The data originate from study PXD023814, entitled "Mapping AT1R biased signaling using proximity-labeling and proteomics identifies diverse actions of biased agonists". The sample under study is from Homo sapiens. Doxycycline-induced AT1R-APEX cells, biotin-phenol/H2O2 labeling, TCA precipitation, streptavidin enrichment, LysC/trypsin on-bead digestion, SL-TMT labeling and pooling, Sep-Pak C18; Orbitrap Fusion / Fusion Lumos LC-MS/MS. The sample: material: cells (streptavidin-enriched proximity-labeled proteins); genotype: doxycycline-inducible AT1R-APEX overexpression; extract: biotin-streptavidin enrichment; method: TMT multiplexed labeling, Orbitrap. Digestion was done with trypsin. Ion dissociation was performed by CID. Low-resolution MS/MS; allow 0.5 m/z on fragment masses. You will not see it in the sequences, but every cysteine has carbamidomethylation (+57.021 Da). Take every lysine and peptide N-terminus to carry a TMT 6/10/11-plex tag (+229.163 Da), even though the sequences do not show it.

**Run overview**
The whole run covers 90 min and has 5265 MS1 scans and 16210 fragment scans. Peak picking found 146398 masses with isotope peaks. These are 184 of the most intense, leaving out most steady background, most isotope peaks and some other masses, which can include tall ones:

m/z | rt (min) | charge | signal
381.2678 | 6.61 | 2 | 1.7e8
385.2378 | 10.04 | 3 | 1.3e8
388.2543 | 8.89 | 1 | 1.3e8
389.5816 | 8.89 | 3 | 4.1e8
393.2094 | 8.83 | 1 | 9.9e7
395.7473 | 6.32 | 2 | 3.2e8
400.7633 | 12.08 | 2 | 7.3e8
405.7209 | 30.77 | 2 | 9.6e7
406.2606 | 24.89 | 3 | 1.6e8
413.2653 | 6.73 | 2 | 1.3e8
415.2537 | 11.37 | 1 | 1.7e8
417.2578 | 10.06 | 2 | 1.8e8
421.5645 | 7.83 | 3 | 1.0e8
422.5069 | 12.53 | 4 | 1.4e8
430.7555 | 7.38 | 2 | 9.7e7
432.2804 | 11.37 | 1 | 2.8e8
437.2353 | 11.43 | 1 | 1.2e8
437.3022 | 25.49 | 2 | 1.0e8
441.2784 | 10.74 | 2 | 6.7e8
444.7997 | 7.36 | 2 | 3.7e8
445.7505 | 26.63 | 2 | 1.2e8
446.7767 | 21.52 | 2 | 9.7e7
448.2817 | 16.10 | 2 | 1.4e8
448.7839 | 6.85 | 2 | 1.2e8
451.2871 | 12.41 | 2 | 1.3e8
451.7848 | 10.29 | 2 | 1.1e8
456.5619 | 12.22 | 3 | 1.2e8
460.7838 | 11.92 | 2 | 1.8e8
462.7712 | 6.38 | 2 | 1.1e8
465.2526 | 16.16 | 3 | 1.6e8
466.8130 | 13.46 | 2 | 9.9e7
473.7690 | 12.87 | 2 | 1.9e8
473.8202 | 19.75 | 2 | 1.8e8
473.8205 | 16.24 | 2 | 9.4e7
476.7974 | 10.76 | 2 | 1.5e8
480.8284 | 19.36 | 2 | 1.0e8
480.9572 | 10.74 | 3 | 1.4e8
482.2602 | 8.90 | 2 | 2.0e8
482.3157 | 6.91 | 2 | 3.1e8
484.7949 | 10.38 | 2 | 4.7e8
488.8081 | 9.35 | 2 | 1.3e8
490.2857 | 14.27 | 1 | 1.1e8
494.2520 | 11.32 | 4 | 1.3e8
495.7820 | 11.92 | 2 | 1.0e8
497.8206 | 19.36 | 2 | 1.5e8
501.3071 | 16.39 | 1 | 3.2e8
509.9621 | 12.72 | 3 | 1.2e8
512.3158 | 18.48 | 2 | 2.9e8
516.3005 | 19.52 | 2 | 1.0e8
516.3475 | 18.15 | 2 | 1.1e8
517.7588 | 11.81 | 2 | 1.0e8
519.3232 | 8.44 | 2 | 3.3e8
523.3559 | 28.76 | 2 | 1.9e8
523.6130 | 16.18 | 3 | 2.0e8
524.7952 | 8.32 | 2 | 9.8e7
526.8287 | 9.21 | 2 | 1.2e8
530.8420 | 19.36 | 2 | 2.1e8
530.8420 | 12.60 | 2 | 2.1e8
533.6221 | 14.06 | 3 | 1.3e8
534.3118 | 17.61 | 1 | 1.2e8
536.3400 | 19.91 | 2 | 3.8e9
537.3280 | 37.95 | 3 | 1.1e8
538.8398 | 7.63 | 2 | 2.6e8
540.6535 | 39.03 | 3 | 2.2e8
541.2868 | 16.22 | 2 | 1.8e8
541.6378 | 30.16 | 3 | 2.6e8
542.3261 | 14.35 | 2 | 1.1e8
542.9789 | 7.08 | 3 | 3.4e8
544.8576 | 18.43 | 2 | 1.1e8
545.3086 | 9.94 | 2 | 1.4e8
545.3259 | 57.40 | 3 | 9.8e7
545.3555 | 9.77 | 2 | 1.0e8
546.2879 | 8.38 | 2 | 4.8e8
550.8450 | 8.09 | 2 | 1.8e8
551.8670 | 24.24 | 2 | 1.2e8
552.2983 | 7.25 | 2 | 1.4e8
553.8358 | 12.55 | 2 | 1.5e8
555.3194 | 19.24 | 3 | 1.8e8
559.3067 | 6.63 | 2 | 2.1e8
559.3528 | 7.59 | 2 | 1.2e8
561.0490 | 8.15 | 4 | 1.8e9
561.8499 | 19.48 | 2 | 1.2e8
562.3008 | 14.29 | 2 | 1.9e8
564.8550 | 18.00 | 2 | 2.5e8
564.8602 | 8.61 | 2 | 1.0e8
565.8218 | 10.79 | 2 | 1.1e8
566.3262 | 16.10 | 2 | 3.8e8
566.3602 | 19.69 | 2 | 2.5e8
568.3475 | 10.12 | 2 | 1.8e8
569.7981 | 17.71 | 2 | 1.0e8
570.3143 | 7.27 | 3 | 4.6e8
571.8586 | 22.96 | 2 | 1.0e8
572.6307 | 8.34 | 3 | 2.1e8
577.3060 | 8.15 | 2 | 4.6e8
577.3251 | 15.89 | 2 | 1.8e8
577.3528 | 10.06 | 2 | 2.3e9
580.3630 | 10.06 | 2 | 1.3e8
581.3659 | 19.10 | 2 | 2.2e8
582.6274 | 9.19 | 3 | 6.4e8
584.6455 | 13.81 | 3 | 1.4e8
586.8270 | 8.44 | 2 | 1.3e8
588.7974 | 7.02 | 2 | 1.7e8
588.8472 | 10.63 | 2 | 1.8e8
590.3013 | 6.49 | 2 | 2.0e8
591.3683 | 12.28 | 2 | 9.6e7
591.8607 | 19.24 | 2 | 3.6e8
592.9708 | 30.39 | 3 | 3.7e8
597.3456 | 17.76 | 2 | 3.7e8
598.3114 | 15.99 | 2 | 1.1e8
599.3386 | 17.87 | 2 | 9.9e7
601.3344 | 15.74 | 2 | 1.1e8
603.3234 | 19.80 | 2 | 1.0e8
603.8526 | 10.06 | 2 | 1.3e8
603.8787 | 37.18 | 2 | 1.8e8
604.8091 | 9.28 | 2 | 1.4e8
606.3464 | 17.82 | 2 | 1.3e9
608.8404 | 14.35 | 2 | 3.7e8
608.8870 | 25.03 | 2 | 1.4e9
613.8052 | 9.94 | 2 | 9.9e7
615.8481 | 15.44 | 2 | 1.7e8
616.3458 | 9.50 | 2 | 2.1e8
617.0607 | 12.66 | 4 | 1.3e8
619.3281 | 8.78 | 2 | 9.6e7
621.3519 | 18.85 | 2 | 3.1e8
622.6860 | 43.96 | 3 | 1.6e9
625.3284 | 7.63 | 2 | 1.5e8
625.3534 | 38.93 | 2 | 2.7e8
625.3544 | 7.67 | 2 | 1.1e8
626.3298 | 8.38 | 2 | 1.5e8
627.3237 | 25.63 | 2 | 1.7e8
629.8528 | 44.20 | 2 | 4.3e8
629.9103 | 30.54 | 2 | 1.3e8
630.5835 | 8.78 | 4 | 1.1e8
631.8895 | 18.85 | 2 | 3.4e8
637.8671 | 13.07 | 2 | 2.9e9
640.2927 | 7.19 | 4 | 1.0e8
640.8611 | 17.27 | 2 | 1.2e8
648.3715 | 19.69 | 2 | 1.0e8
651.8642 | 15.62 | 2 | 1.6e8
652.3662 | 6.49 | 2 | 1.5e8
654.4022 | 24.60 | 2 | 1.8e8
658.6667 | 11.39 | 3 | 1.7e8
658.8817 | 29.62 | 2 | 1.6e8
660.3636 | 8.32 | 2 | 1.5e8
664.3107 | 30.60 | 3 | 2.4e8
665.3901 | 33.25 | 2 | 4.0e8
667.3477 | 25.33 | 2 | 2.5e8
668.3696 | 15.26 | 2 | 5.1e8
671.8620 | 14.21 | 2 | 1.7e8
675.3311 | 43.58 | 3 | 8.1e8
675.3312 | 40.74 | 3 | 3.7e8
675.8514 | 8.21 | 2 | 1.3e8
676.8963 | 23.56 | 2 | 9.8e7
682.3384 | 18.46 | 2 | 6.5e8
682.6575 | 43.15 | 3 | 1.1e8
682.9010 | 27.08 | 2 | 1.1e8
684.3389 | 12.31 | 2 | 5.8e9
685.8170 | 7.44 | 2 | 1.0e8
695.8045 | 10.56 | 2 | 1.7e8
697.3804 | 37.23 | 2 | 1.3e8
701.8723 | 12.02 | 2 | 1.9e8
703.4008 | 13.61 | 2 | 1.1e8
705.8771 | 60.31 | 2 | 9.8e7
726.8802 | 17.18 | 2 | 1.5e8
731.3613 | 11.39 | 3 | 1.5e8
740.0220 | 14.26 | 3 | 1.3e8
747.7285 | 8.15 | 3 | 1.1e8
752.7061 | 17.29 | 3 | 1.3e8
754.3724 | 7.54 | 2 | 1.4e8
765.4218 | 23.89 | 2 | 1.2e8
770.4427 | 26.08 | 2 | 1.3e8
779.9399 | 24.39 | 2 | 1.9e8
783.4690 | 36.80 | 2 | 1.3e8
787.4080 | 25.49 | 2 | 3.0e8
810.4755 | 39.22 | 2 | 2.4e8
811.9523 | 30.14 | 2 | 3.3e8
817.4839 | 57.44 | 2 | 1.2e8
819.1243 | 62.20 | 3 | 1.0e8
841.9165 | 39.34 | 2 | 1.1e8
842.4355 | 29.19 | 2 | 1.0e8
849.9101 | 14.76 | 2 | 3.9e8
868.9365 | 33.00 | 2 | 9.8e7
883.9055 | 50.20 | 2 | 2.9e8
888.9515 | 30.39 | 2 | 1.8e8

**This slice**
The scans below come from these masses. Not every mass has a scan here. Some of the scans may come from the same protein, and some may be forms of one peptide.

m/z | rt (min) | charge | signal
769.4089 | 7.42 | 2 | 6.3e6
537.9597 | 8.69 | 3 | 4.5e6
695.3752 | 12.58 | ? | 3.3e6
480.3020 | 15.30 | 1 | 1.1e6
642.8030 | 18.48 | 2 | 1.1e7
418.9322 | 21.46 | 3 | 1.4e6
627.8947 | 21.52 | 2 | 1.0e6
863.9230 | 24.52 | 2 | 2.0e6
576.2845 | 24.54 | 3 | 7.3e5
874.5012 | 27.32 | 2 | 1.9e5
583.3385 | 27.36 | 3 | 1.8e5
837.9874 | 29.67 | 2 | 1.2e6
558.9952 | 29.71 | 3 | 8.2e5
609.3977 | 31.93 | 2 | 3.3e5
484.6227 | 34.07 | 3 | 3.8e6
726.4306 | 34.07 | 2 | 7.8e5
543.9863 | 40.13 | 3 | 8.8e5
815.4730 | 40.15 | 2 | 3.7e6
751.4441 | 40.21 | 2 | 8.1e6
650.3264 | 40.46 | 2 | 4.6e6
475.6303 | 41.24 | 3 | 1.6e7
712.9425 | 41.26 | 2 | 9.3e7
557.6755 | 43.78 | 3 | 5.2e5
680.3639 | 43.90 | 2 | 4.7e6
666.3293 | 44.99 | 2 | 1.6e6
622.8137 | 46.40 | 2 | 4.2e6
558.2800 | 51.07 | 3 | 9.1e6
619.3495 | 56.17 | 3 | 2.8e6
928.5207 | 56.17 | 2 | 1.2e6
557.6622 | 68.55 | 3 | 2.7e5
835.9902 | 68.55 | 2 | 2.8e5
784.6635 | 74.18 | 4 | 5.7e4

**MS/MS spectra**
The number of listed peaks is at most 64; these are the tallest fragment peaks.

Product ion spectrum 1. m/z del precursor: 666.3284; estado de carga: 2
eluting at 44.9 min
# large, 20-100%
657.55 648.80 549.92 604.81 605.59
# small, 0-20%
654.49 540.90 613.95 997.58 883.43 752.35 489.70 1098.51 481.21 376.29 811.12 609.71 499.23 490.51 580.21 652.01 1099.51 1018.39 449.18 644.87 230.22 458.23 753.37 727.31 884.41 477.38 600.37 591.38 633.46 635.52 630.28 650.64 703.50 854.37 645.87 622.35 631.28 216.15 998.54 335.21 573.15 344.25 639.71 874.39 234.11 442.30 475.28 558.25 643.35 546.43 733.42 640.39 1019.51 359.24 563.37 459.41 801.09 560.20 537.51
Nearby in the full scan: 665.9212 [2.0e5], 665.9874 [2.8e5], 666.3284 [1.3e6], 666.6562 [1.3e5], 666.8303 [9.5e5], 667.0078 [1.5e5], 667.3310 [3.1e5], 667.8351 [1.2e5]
Identified fragments: p-H2O²⁺ 657.55, b6 997.58, b5 883.43, b4 752.35, b7 1098.51, y5 580.21, b7 isotope 1099.51, y4 449.18, b2 458.23, b4 isotope 753.37, y6 727.31, b5 isotope 884.41, y2-H2O 216.15, b6 isotope 998.54, y3 335.21, y7 874.39, y2 234.11, b1 359.24
Peptide candidates:
- EVFFMNTQS	very strong, 99%

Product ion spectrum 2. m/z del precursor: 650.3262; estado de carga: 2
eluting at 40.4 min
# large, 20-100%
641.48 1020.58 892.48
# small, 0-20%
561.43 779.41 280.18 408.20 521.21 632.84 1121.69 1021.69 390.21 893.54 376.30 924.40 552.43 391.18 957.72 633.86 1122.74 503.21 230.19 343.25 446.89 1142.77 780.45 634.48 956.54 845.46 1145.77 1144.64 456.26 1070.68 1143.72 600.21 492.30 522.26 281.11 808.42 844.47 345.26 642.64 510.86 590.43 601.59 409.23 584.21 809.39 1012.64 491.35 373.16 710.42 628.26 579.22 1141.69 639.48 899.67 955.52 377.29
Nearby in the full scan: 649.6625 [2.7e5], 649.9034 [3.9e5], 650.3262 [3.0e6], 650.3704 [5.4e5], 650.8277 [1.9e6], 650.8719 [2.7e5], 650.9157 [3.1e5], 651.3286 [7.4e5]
Identified fragments: p-H2O²⁺ 641.48, b7 1020.58, b6 892.48, b3-H2O 561.43, b5 779.41, y2 280.18, y3 408.20, y4 521.21, b8 1121.69, b7 isotope 1021.69, y3-H2O 390.21, b6 isotope 893.54, b8 isotope 1122.74, y4-H2O 503.21, b5 isotope 780.45, y4 isotope 522.26, y3 isotope 409.23
Peptide candidates:
- DFSSIIQTC	very strong, 99%

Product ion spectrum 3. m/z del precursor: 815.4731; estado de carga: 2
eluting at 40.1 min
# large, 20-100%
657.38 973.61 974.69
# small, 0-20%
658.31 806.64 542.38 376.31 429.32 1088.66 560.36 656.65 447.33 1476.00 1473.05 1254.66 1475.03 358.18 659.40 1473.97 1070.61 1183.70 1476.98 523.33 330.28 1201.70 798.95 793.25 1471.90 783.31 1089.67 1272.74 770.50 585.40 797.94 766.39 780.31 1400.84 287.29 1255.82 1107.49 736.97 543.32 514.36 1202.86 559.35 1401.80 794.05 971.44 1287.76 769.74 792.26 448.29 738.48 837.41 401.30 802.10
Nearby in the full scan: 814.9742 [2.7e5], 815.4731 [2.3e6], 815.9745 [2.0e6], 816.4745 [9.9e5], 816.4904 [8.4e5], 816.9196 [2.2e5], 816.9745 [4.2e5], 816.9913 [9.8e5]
Identified fragments: b5 657.38, y7 973.61, y7 isotope 974.69, b5 isotope 658.31, p-H2O²⁺ 806.64, b4 542.38, y1 376.31, y8 1088.66, y3 560.36, y2 447.33, b11 1254.66, b2 358.18, a2 330.28, y9 1201.70, y8 isotope 1089.67, b11 isotope 1255.82, y9 isotope 1202.86, y2 isotope 448.29
Peptide candidates:
- GAALDPGCVLAK	very strong, 99%

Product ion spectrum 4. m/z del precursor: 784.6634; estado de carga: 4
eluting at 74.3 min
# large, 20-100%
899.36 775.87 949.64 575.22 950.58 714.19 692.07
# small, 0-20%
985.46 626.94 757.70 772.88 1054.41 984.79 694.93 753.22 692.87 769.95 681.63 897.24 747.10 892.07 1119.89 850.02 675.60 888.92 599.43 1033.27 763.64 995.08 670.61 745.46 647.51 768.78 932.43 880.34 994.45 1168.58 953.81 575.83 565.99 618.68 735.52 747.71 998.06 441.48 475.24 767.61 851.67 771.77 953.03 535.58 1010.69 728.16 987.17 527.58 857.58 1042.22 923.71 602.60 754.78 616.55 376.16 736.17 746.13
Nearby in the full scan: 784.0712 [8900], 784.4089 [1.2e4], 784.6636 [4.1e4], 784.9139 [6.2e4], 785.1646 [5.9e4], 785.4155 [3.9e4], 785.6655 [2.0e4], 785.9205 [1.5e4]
Identified fragments: y13²⁺ 899.36, y14²⁺ 949.64, b4 714.19, y6 985.46, b8 1054.41, y15²⁺ 984.79, y16³⁺ 694.93, y2 475.24, y1 376.16
Peptide candidates:
- IIEEAPATIATPAVFEHMEQCAVK and a sodium ion in place of a proton (+21.982 Da), position not fixed by the fragments	strong, 90%

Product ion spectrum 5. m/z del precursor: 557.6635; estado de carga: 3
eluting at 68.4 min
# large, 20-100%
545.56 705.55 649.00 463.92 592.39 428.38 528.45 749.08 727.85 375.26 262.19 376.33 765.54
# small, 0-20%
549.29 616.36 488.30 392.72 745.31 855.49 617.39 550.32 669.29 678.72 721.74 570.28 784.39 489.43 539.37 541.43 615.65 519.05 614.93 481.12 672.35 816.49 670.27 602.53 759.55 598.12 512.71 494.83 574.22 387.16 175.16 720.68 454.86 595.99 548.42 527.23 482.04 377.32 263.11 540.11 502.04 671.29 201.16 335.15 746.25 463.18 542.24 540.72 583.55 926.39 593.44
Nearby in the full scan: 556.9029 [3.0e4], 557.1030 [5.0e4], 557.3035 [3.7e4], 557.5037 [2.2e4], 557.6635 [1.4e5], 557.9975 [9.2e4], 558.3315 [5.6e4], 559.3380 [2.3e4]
Identified fragments: y5 545.56, b12²⁺ 705.55, b11²⁺ 649.00, b7²⁺ 463.92, b10²⁺ 592.39, b6²⁺ 428.38, b8²⁺ 528.45, b13²⁺ 749.08, y3 375.26, y2 262.19, y6 616.36, y4 488.30, b5²⁺ 392.72, y7 745.31, b6 855.49, b4 669.29, b3 570.28, b5 784.39, y8 816.49, y1 175.16, y7 isotope 746.25, b7 926.39
Peptide candidates:
- NLLVDAAEAGLLSR	strong, 90%

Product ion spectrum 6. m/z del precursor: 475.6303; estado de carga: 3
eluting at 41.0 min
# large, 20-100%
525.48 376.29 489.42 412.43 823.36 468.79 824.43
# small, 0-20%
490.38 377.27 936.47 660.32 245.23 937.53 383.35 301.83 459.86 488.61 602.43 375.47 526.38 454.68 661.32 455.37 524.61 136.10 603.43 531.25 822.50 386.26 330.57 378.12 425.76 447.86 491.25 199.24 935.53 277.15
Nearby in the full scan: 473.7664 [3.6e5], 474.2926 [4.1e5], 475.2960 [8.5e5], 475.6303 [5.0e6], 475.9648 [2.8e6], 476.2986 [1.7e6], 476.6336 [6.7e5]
Identified fragments: b7²⁺ 525.48, y1 376.29, y2 489.42, b5²⁺ 412.43, b5 823.36, b6²⁺ 468.79, b5 isotope 824.43, y2 isotope 490.38, y1 isotope 377.27, b6 936.47, b4 660.32, y2²⁺ 245.23, b6 isotope 937.53, y4²⁺ 383.35, y3²⁺ 301.83, b6-H2O²⁺ 459.86, y3 602.43, b4 isotope 661.32, y3 isotope 603.43
Peptide candidates:
- TTVEYLIK	very strong, 99%

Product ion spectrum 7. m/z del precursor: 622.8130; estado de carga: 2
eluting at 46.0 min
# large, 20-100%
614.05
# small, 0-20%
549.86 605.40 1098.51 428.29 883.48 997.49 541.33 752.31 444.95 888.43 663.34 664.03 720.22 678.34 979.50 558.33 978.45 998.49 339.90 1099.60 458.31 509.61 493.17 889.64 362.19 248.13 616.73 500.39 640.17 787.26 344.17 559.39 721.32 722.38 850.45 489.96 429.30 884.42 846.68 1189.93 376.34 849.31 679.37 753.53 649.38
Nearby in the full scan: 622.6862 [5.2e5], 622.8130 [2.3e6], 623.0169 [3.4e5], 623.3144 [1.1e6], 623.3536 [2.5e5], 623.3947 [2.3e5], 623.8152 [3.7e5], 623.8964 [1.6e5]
Relative to scan 1, the neutral mass is about 87.03 Da lighter. Recurring here: scan 1's b2, b4, b5, b6 and b7. Shifted by that mass: scan 1's y3 to 248.13 (y2 here), y4 to 362.19 (y3 here), y5 to 493.17 (y4 here).
Identified fragments: p-H2O²⁺ 614.05, b7²⁺ 549.86, b3 605.40, b7 1098.51, b5 883.48, b6 997.49, b4 752.31, b6-H2O 979.50, b6 isotope 998.49, b7 isotope 1099.60, b2 458.31, y4 493.17, y3 362.19, y2 248.13, b5 isotope 884.42
Peptide candidates:
- EVFFMNTQ	very strong, 99%

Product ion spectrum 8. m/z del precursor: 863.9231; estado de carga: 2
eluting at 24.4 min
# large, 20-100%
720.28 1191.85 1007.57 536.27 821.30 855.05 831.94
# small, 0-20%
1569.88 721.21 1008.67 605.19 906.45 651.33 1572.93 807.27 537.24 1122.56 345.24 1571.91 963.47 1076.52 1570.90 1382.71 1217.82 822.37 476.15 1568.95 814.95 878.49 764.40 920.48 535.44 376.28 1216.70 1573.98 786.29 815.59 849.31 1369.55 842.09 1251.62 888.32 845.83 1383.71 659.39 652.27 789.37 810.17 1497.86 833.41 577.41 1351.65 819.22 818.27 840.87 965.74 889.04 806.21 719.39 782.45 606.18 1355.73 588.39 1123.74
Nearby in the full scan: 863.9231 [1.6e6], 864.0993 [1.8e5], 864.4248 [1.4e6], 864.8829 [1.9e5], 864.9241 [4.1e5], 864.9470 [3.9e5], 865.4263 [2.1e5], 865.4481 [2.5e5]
Identified fragments: b4 720.28, y7 1007.57, y2 536.27, y5 821.30, p-H2O²⁺ 855.05, b4 isotope 721.21, y7 isotope 1008.67, b3 605.19, b6 906.45, y3 651.33, b5 807.27, y2 isotope 537.24, y8 1122.56, b1 345.24, b7 963.47, b8 1076.52, y10 1382.71, y5 isotope 822.37, b2 476.15, a6 878.49, y4 764.40, y6 920.48, y1 376.28, y9 1251.62, b6-H2O 888.32, y10 isotope 1383.71, y3 isotope 652.27, b5-H2O 789.37, a3 577.41, b10 1351.65, b3 isotope 606.18, y8 isotope 1123.74
Peptide candidates:
- DMEDSVGLDCK	very strong, 99%

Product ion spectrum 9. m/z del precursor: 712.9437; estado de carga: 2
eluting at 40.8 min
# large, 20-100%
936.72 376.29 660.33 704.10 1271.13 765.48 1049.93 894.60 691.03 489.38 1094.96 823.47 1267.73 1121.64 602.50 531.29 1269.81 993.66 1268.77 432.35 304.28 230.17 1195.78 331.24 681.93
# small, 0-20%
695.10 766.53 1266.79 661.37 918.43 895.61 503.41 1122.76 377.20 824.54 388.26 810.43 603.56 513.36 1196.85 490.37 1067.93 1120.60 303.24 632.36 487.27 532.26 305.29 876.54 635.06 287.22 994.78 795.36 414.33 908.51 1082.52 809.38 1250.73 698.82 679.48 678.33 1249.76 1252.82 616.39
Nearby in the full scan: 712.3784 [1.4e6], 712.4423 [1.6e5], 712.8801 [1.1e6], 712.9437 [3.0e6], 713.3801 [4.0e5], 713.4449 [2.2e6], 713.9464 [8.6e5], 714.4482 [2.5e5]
Same neutral mass as scan 6, at another charge and at about the same time. Recurring here: scan 6's b4, b5, y1, y2 and y3.
Identified fragments: y1 376.29, b4 660.33, p-H2O²⁺ 704.10, y4 765.48, y5 894.60, y2 489.38, b5 823.47, y3 602.50, b3 531.29, y6 993.66, b2 432.35, b1 331.24, y4 isotope 766.53, b4 isotope 661.37, y5 isotope 895.61, a3 503.41, y1 isotope 377.20, b5 isotope 824.54, y3 isotope 603.56, b3-H2O 513.36, y2 isotope 490.37, a1 303.24, b3 isotope 532.26, y5-H2O 876.54, y6 isotope 994.78, b2-H2O 414.33, a6 908.51
Peptide candidates:
- TTVEYLIK	very strong, 99%

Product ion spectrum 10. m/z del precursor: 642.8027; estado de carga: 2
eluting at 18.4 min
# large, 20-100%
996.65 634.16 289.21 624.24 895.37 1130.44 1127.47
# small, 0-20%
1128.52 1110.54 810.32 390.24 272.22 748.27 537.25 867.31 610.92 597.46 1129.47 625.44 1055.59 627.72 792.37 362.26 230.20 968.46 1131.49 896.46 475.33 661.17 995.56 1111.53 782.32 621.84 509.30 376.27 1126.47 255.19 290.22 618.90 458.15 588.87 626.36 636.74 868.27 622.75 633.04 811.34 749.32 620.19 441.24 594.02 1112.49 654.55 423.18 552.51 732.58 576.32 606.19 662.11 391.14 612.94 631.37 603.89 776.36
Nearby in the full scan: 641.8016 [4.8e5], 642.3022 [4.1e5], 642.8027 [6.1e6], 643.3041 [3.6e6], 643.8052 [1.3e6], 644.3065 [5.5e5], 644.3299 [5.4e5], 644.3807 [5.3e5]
Identified fragments: b6 996.65, p-H2O²⁺ 634.16, y2 289.21, b3 624.24, y7 895.37, b7 1110.54, b4 810.32, b1 390.24, y2-NH3 272.22, y6 748.27, b2 537.25, b5 867.31, b4-H2O 792.37, a1 362.26, a6 968.46, y7 isotope 896.46, y4 475.33, y5 661.17, b7 isotope 1111.53, a4 782.32, a2 509.30, y4-NH3 458.15, b5 isotope 868.27, b4 isotope 811.34, y6 isotope 749.32, b3-H2O 606.19, y5 isotope 662.11, b1 isotope 391.14
Peptide candidates:
- CFSWGENR	very strong, 99%

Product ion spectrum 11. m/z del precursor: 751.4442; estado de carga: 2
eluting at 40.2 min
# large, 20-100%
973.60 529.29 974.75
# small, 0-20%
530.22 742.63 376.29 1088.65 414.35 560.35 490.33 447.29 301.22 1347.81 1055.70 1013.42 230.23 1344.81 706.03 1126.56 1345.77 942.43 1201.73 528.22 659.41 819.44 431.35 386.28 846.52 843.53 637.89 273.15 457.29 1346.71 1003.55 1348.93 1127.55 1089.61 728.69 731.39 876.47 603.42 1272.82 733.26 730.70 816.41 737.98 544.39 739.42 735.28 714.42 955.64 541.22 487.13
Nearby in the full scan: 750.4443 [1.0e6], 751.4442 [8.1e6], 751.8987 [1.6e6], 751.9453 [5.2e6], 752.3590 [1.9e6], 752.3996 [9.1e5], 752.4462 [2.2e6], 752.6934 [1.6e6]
Against scan 3, this peptide measures about 128.06 Da lighter. Shared peaks include scan 3's y1, y2, y3, y7, y8 and y9. Moved by the same mass: scan 3's b4 to 414.35 (b2 here), b5 to 529.29 (b3 here), b11 to 1126.56 (b9 here).
Identified fragments: y7 973.60, b3 529.29, y7 isotope 974.75, b3 isotope 530.22, p-H2O²⁺ 742.63, y1 376.29, y8 1088.65, b2 414.35, y3 560.35, y2 447.29, b1 301.22, b8 1055.70, b9 1126.56, b7 942.43, y9 1201.73, y4 659.41, y5 819.44, a2 386.28, b6 843.53, b9 isotope 1127.55, y8 isotope 1089.61
Peptide candidates:
- ALDPGCVLAK	very strong, 99%

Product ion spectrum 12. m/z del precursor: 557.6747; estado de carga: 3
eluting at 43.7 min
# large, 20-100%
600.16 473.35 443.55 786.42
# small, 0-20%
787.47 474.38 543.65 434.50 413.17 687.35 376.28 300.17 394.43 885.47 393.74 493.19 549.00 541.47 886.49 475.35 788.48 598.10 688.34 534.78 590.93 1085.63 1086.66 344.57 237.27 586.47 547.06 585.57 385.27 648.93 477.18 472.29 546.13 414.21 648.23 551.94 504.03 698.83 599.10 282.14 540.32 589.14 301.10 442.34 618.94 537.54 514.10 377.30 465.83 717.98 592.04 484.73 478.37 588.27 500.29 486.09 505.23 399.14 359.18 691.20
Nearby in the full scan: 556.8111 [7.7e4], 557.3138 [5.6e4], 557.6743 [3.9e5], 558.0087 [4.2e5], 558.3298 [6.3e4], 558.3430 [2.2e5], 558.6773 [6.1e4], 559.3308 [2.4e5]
Identified fragments: b10²⁺ 600.16, y2 473.35, y6²⁺ 443.55, b6 786.42, b6 isotope 787.47, y2 isotope 474.38, b9²⁺ 543.65, y6-H2O²⁺ 434.50, b5 687.35, y1 376.28, y6 885.47, b6²⁺ 393.74, b5 isotope 688.34, b9 1085.63, y2²⁺ 237.27, y3 586.47, y1 isotope 377.30
Peptide candidates:
- SASLVVPSDIPK	very strong, 99%

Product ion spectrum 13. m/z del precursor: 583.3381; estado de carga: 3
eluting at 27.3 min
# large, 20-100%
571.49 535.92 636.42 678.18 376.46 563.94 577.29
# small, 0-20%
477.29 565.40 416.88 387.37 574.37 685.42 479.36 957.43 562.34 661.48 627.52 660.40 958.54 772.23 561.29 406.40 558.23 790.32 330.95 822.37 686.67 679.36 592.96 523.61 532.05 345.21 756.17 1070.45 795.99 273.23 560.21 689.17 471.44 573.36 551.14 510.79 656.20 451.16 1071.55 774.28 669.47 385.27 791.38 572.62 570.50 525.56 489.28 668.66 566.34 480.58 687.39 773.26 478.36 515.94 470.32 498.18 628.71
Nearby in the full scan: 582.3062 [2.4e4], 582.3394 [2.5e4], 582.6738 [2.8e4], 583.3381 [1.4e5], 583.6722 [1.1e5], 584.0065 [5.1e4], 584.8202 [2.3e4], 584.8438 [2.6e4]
Identified fragments: b8²⁺ 535.92, b10²⁺ 636.42, y4 678.18, y1 376.46, p-H2O³⁺ 577.29, y2 477.29, b4 685.42, b7²⁺ 479.36, b7 957.43, y4-H2O 660.40, b7 isotope 958.54, b5 772.23, a3 558.23, y4 isotope 679.36, b8 1070.45, b8 isotope 1071.55, b5 isotope 773.26, y2 isotope 478.36
Peptide candidates:
- LQDVSGQLNSTK	very strong, 99%

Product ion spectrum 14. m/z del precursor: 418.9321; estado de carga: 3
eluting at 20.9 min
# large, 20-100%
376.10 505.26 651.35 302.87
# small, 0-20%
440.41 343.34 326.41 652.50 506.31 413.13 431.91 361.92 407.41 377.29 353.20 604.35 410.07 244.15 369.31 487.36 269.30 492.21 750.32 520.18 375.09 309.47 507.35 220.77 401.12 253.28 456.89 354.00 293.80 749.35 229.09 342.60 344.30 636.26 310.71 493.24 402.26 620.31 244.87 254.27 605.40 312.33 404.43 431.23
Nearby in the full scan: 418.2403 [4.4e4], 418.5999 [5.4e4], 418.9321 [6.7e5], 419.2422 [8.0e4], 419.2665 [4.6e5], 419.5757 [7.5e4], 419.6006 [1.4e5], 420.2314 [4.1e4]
Identified fragments: y1 376.10, y2 505.26, b4 651.35, y3²⁺ 302.87, b6²⁺ or b2 440.41, b1 343.34, b4²⁺ 326.41, b4 isotope 652.50, y2 isotope 506.31, p-H2O³⁺ 413.13, y1 isotope 377.29, y3 604.35, b5 750.32, y2²⁺ 253.28, y6²⁺ 456.89, y3 isotope 605.40
Peptide candidates:
- IPPNVEK	very strong, 98%

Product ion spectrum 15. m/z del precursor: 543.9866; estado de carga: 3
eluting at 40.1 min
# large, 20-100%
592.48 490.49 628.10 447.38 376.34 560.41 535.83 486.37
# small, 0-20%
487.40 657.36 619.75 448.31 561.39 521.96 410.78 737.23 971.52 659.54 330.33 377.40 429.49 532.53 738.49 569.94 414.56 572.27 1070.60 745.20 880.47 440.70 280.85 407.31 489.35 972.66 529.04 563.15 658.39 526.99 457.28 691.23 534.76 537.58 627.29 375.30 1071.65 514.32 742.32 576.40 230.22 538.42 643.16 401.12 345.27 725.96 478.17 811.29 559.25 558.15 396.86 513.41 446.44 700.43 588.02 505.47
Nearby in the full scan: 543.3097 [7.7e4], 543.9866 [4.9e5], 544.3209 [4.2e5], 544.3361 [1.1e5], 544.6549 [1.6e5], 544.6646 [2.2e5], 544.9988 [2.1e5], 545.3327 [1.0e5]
The same neutral mass as scan 3, in a different charge state and at about the same time. The peaks in common include that scan's b5, y1, y2 and y3.
Identified fragments: b10²⁺ 592.48, b11²⁺ 628.10, y2 447.38, y1 376.34, y3 560.41, b9²⁺ 535.83, b8²⁺ 486.37, b5 657.36, y2 isotope 448.31, y3 isotope 561.39, b8 971.52, y4 659.54, y1 isotope 377.40, b9 1070.60, y3²⁺ 280.85, b8 isotope 972.66, b5 isotope 658.39
Peptide candidates:
- GAALDPGCVLAK	very strong, 99%

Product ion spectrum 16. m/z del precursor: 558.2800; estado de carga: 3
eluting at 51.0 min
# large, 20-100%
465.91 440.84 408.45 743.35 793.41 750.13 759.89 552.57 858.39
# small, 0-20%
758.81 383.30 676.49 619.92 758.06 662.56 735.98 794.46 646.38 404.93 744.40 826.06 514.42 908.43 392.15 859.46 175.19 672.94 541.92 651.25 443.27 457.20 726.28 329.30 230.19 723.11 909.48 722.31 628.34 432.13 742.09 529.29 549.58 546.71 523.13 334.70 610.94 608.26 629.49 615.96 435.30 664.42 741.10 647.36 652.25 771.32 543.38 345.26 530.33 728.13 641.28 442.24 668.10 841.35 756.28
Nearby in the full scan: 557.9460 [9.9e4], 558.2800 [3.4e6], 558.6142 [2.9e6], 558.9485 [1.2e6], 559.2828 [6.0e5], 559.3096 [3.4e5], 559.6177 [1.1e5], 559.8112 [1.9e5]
Identified fragments: none
Peptide candidates: unassigned

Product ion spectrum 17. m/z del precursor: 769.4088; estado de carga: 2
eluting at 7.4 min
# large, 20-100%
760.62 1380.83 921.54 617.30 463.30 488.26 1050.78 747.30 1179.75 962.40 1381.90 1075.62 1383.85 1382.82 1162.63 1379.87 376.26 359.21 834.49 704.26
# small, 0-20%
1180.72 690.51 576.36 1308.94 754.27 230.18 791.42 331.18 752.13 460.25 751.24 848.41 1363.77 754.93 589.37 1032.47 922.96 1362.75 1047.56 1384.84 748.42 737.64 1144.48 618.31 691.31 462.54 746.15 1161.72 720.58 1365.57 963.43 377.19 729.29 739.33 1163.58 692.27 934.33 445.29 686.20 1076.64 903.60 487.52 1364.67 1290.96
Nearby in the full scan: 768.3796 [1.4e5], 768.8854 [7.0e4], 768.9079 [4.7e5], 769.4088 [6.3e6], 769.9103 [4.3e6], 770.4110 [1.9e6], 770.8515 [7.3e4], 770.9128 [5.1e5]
Identified fragments: p-H2O²⁺ 760.62, y7 921.54, b3 617.30, y2 463.30, b2 488.26, y8 1050.78, y5 747.30, y9 1179.75, b7 962.40, b8 1075.62, b9 or y9-NH3 1162.63, y1 376.26, b1 359.21, y6 834.49, b4 704.26, y9 isotope 1180.72, y4 690.51, y3 576.36, b5 791.42, a1 331.18, a2 460.25, b6 848.41, a3 589.37, y8-H2O 1032.47, a8 1047.56, y5 isotope 748.42, b9-H2O 1144.48, b3 isotope 618.31, y9-H2O 1161.72, b7 isotope 963.43, y1 isotope 377.19, y2-H2O 445.29, b4-H2O 686.20, b8 isotope 1076.64, y7-H2O 903.60
Peptide candidates:
- EEESSGNISK	very strong, 99%

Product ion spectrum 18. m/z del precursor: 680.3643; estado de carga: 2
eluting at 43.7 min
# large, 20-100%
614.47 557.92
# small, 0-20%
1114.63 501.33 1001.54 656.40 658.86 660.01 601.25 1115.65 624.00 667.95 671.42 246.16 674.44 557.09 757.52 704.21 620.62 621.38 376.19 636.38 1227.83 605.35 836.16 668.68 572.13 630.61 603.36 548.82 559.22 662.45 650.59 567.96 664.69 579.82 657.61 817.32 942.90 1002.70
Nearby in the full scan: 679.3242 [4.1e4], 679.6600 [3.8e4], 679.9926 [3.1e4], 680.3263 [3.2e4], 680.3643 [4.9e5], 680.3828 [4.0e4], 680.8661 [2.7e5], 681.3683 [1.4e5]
Identified fragments: b8 1114.63, b7²⁺ 501.33, b7 1001.54, b4 656.40, b8 isotope 1115.65, p-H2O²⁺ 671.42, y2 246.16, b5 757.52, b7 isotope 1002.70
Peptide candidates:
- DPTLTDELLN	strong, 90%

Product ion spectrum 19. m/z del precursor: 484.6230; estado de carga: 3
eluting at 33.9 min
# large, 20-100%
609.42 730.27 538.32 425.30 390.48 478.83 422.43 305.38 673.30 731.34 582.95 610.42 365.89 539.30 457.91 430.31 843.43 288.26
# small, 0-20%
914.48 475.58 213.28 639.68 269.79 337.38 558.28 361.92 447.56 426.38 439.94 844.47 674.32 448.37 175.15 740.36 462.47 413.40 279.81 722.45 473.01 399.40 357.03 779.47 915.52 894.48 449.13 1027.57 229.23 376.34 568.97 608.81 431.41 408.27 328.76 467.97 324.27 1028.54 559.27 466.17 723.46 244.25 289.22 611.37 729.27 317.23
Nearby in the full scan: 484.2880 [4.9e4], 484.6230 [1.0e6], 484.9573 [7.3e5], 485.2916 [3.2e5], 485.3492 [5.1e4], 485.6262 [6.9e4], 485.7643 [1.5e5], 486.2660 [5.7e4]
Identified fragments: y5 609.42, b5 730.27, y4 538.32, y3 425.30, y7²⁺ 390.48, p-H2O³⁺ 478.83, b6²⁺ 422.43, y5²⁺ 305.38, b4 673.30, b5 isotope 731.34, b9²⁺ 582.95, y5 isotope 610.42, b5²⁺ 365.89, y4 isotope 539.30, b7²⁺ 457.91, b2 430.31, b6 843.43, y2 288.26, b7 914.48, y3²⁺ 213.28, b10²⁺ 639.68, y4²⁺ 269.79, b4²⁺ 337.38, b3 558.28, y6²⁺ 361.92, y8²⁺ 447.56, y3 isotope 426.38, b6 isotope 844.47, b4 isotope 674.32, y1 175.15, y6 722.45, y7 779.47, b7 isotope 915.52, y8 894.48, b8 1027.57, b2 isotope 431.41, y3-NH3 408.27, b8 isotope 1028.54, y6 isotope 723.46, b1 317.23
Peptide candidates:
- SLQDGLALHIR	very strong, 99%

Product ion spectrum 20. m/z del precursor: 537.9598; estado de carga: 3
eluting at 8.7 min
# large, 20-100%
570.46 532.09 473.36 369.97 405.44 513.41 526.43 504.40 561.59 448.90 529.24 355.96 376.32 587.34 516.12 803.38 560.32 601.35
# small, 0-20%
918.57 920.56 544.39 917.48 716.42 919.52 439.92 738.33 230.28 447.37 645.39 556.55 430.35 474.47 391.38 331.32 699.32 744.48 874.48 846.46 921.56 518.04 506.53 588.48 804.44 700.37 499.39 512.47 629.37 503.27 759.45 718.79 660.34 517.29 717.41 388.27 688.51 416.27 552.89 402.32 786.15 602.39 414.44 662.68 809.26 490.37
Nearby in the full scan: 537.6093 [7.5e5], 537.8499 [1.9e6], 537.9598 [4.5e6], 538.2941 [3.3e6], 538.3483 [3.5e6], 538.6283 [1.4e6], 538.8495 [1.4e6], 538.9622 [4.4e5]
Identified fragments: b9²⁺ 570.46, p-H2O³⁺ 532.09, y2 473.36, b5²⁺ 369.97, b6²⁺ 405.44, b8²⁺ 513.41, b8-H2O²⁺ 504.40, b7²⁺ 448.90, y1 376.32, y3 587.34, y5 803.38, b4 601.35, b3 544.39, y4 716.42, b7-H2O²⁺ 439.92, b5 738.33, y2 isotope 474.47, y4-NH3 699.32, y6 874.48, y7²⁺ 506.53, y3 isotope 588.48, y5 isotope 804.44, y4 isotope 717.41, y5²⁺ 402.32, b4 isotope 602.39
Peptide candidates:
- AGWGHASENPK	very strong, 99%

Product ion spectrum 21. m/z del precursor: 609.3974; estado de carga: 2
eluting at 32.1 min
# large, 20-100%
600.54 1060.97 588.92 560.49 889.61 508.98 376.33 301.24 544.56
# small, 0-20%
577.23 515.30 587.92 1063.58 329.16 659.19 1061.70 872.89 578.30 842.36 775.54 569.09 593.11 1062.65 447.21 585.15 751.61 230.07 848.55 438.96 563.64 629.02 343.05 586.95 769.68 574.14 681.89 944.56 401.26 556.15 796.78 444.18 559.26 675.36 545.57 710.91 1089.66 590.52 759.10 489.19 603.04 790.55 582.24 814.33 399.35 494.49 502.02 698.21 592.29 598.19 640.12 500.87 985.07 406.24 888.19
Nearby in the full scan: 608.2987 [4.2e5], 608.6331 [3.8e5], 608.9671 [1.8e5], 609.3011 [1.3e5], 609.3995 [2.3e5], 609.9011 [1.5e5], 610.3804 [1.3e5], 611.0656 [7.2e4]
Identified fragments: none
Peptide candidates: unknown

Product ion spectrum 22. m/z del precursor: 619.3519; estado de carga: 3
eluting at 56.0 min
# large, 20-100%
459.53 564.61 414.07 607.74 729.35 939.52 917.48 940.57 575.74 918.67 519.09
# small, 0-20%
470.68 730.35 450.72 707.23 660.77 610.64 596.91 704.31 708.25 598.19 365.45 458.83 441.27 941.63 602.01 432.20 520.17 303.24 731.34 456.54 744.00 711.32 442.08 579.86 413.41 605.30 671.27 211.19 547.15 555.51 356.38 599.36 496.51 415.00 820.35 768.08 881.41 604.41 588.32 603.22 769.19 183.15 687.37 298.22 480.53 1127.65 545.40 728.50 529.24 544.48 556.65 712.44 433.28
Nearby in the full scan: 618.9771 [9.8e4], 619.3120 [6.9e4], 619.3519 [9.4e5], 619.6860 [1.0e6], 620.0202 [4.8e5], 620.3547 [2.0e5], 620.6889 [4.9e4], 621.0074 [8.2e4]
Identified fragments: y8²⁺ 459.53, y10²⁺ 564.61, b5 729.35, b7 939.52, y8 917.48, b7 isotope 940.57, b9²⁺ 575.74, y4 519.09, b7²⁺ 470.68, b5 isotope 730.35, y8-NH3²⁺ or y8-H2O²⁺ 450.72, y6 707.23, b11-H2O²⁺ or b11-NH3²⁺ 660.77, y6 isotope 708.25, b4-H2O 598.19, y3 432.20, y4 isotope 520.17, y2 303.24, b5-H2O 711.32, b4-H2O isotope 599.36, y7 820.35, a4 588.32, b3 529.24, b5-H2O isotope 712.44, y3 isotope 433.28
Peptide candidates:
- ELGSLPLPLSTSEQR	very strong, 99%

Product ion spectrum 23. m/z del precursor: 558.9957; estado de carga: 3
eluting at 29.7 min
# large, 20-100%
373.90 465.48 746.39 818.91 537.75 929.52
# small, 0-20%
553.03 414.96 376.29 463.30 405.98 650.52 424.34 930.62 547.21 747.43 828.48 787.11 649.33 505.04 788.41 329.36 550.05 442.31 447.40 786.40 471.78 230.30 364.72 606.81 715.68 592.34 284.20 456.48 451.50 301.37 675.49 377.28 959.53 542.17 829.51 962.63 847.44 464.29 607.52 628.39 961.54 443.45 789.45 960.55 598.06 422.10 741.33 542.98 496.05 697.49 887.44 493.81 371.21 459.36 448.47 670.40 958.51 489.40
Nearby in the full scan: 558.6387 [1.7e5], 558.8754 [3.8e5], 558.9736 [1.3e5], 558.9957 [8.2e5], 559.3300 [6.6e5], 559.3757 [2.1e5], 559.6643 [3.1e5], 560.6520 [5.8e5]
Identified fragments: y5²⁺ 373.90, b7²⁺ 465.48, y5 746.39, b7 929.52, p-H2O³⁺ 553.03, b6²⁺ 414.96, y1 376.29, y2 463.30, b6-H2O²⁺ 405.98, b11²⁺ 650.52, y6²⁺ 424.34, b7 isotope 930.62, y5 isotope 747.43, b6 828.48, y4 649.33, b10²⁺ 606.81, y3 592.34, y1 isotope 377.28, b6 isotope 829.51, y6 847.44, y2 isotope 464.29, b4 628.39
Peptide candidates:
- SPITSLTPGESK	very strong, 99%

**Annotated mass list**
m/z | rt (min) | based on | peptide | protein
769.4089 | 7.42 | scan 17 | EEESSGNISK | RBBP6
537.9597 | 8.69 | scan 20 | AGWGHASENPK | ACACA (or a close relative)
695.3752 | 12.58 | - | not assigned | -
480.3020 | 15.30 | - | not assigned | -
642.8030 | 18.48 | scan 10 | CFSWGENR | ACACA (or a close relative)
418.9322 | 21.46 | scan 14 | IPPNVEK | ACACA
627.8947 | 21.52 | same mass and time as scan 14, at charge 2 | IPPNVEK | ACACA
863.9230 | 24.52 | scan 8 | DMEDSVGLDCK | VANGL1
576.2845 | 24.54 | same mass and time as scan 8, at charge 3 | DMEDSVGLDCK | VANGL1
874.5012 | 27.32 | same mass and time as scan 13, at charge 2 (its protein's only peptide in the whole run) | LQDVSGQLNSTK | BRD2 (rests on one peptide)
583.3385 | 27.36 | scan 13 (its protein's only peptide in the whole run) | LQDVSGQLNSTK | BRD2 (rests on one peptide)
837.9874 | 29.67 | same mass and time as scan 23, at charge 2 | SPITSLTPGESK | SYT11
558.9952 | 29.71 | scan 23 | SPITSLTPGESK | SYT11
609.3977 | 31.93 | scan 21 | not assigned | -
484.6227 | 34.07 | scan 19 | SLQDGLALHIR | ACACA
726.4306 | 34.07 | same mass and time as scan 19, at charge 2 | SLQDGLALHIR | ACACA
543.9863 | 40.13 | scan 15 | GAALDPGCVLAK | ACACA
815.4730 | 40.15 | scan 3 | GAALDPGCVLAK | ACACA
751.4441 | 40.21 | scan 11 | ALDPGCVLAK | ACACA
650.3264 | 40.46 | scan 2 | DFSSIIQTC | STX12
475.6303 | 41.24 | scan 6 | TTVEYLIK | ACACA
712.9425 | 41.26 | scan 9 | TTVEYLIK | ACACA
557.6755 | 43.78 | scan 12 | SASLVVPSDIPK | FRYL
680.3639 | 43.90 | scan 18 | DPTLTDELLN | ACACA
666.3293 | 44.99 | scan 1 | EVFFMNTQS | ACACA
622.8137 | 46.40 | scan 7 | EVFFMNTQ | ACACA
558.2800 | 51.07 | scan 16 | not assigned | -
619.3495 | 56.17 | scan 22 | ELGSLPLPLSTSEQR | STX12
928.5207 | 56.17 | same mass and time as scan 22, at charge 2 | ELGSLPLPLSTSEQR | STX12
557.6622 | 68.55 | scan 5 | NLLVDAAEAGLLSR | SYT11
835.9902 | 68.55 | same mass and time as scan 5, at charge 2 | NLLVDAAEAGLLSR | SYT11
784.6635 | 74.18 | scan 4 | IIEEAPATIATPAVFEHMEQCAVK, carrying a sodium ion in place of a proton (+21.982 Da) at an undetermined site | ACACA

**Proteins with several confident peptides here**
- Scans 1, 3, 4, 6, 7, 9, 10, 11, 14, 15, 18, 19 and 20: 11 peptides of Acetyl-CoA carboxylase 1 (ACACA, Q13085). These scans cover residues 66-76, 207-217, 387-410, 560-567, 589-596, 806-817, 910-916, 959-967 and 1052-1061 of its 2346 residues. 2 of the peptides could also come from a close relative.
- Scans 2 and 22: 2 peptides of Syntaxin-12 (STX12, Q86Y82). These scans cover residues 21-29 and 83-97 of its 276 residues.
- Scans 5 and 23: 2 peptides of Synaptotagmin-11 (SYT11, Q9BT88). These scans cover residues 93-106 and 134-145 of its 431 residues.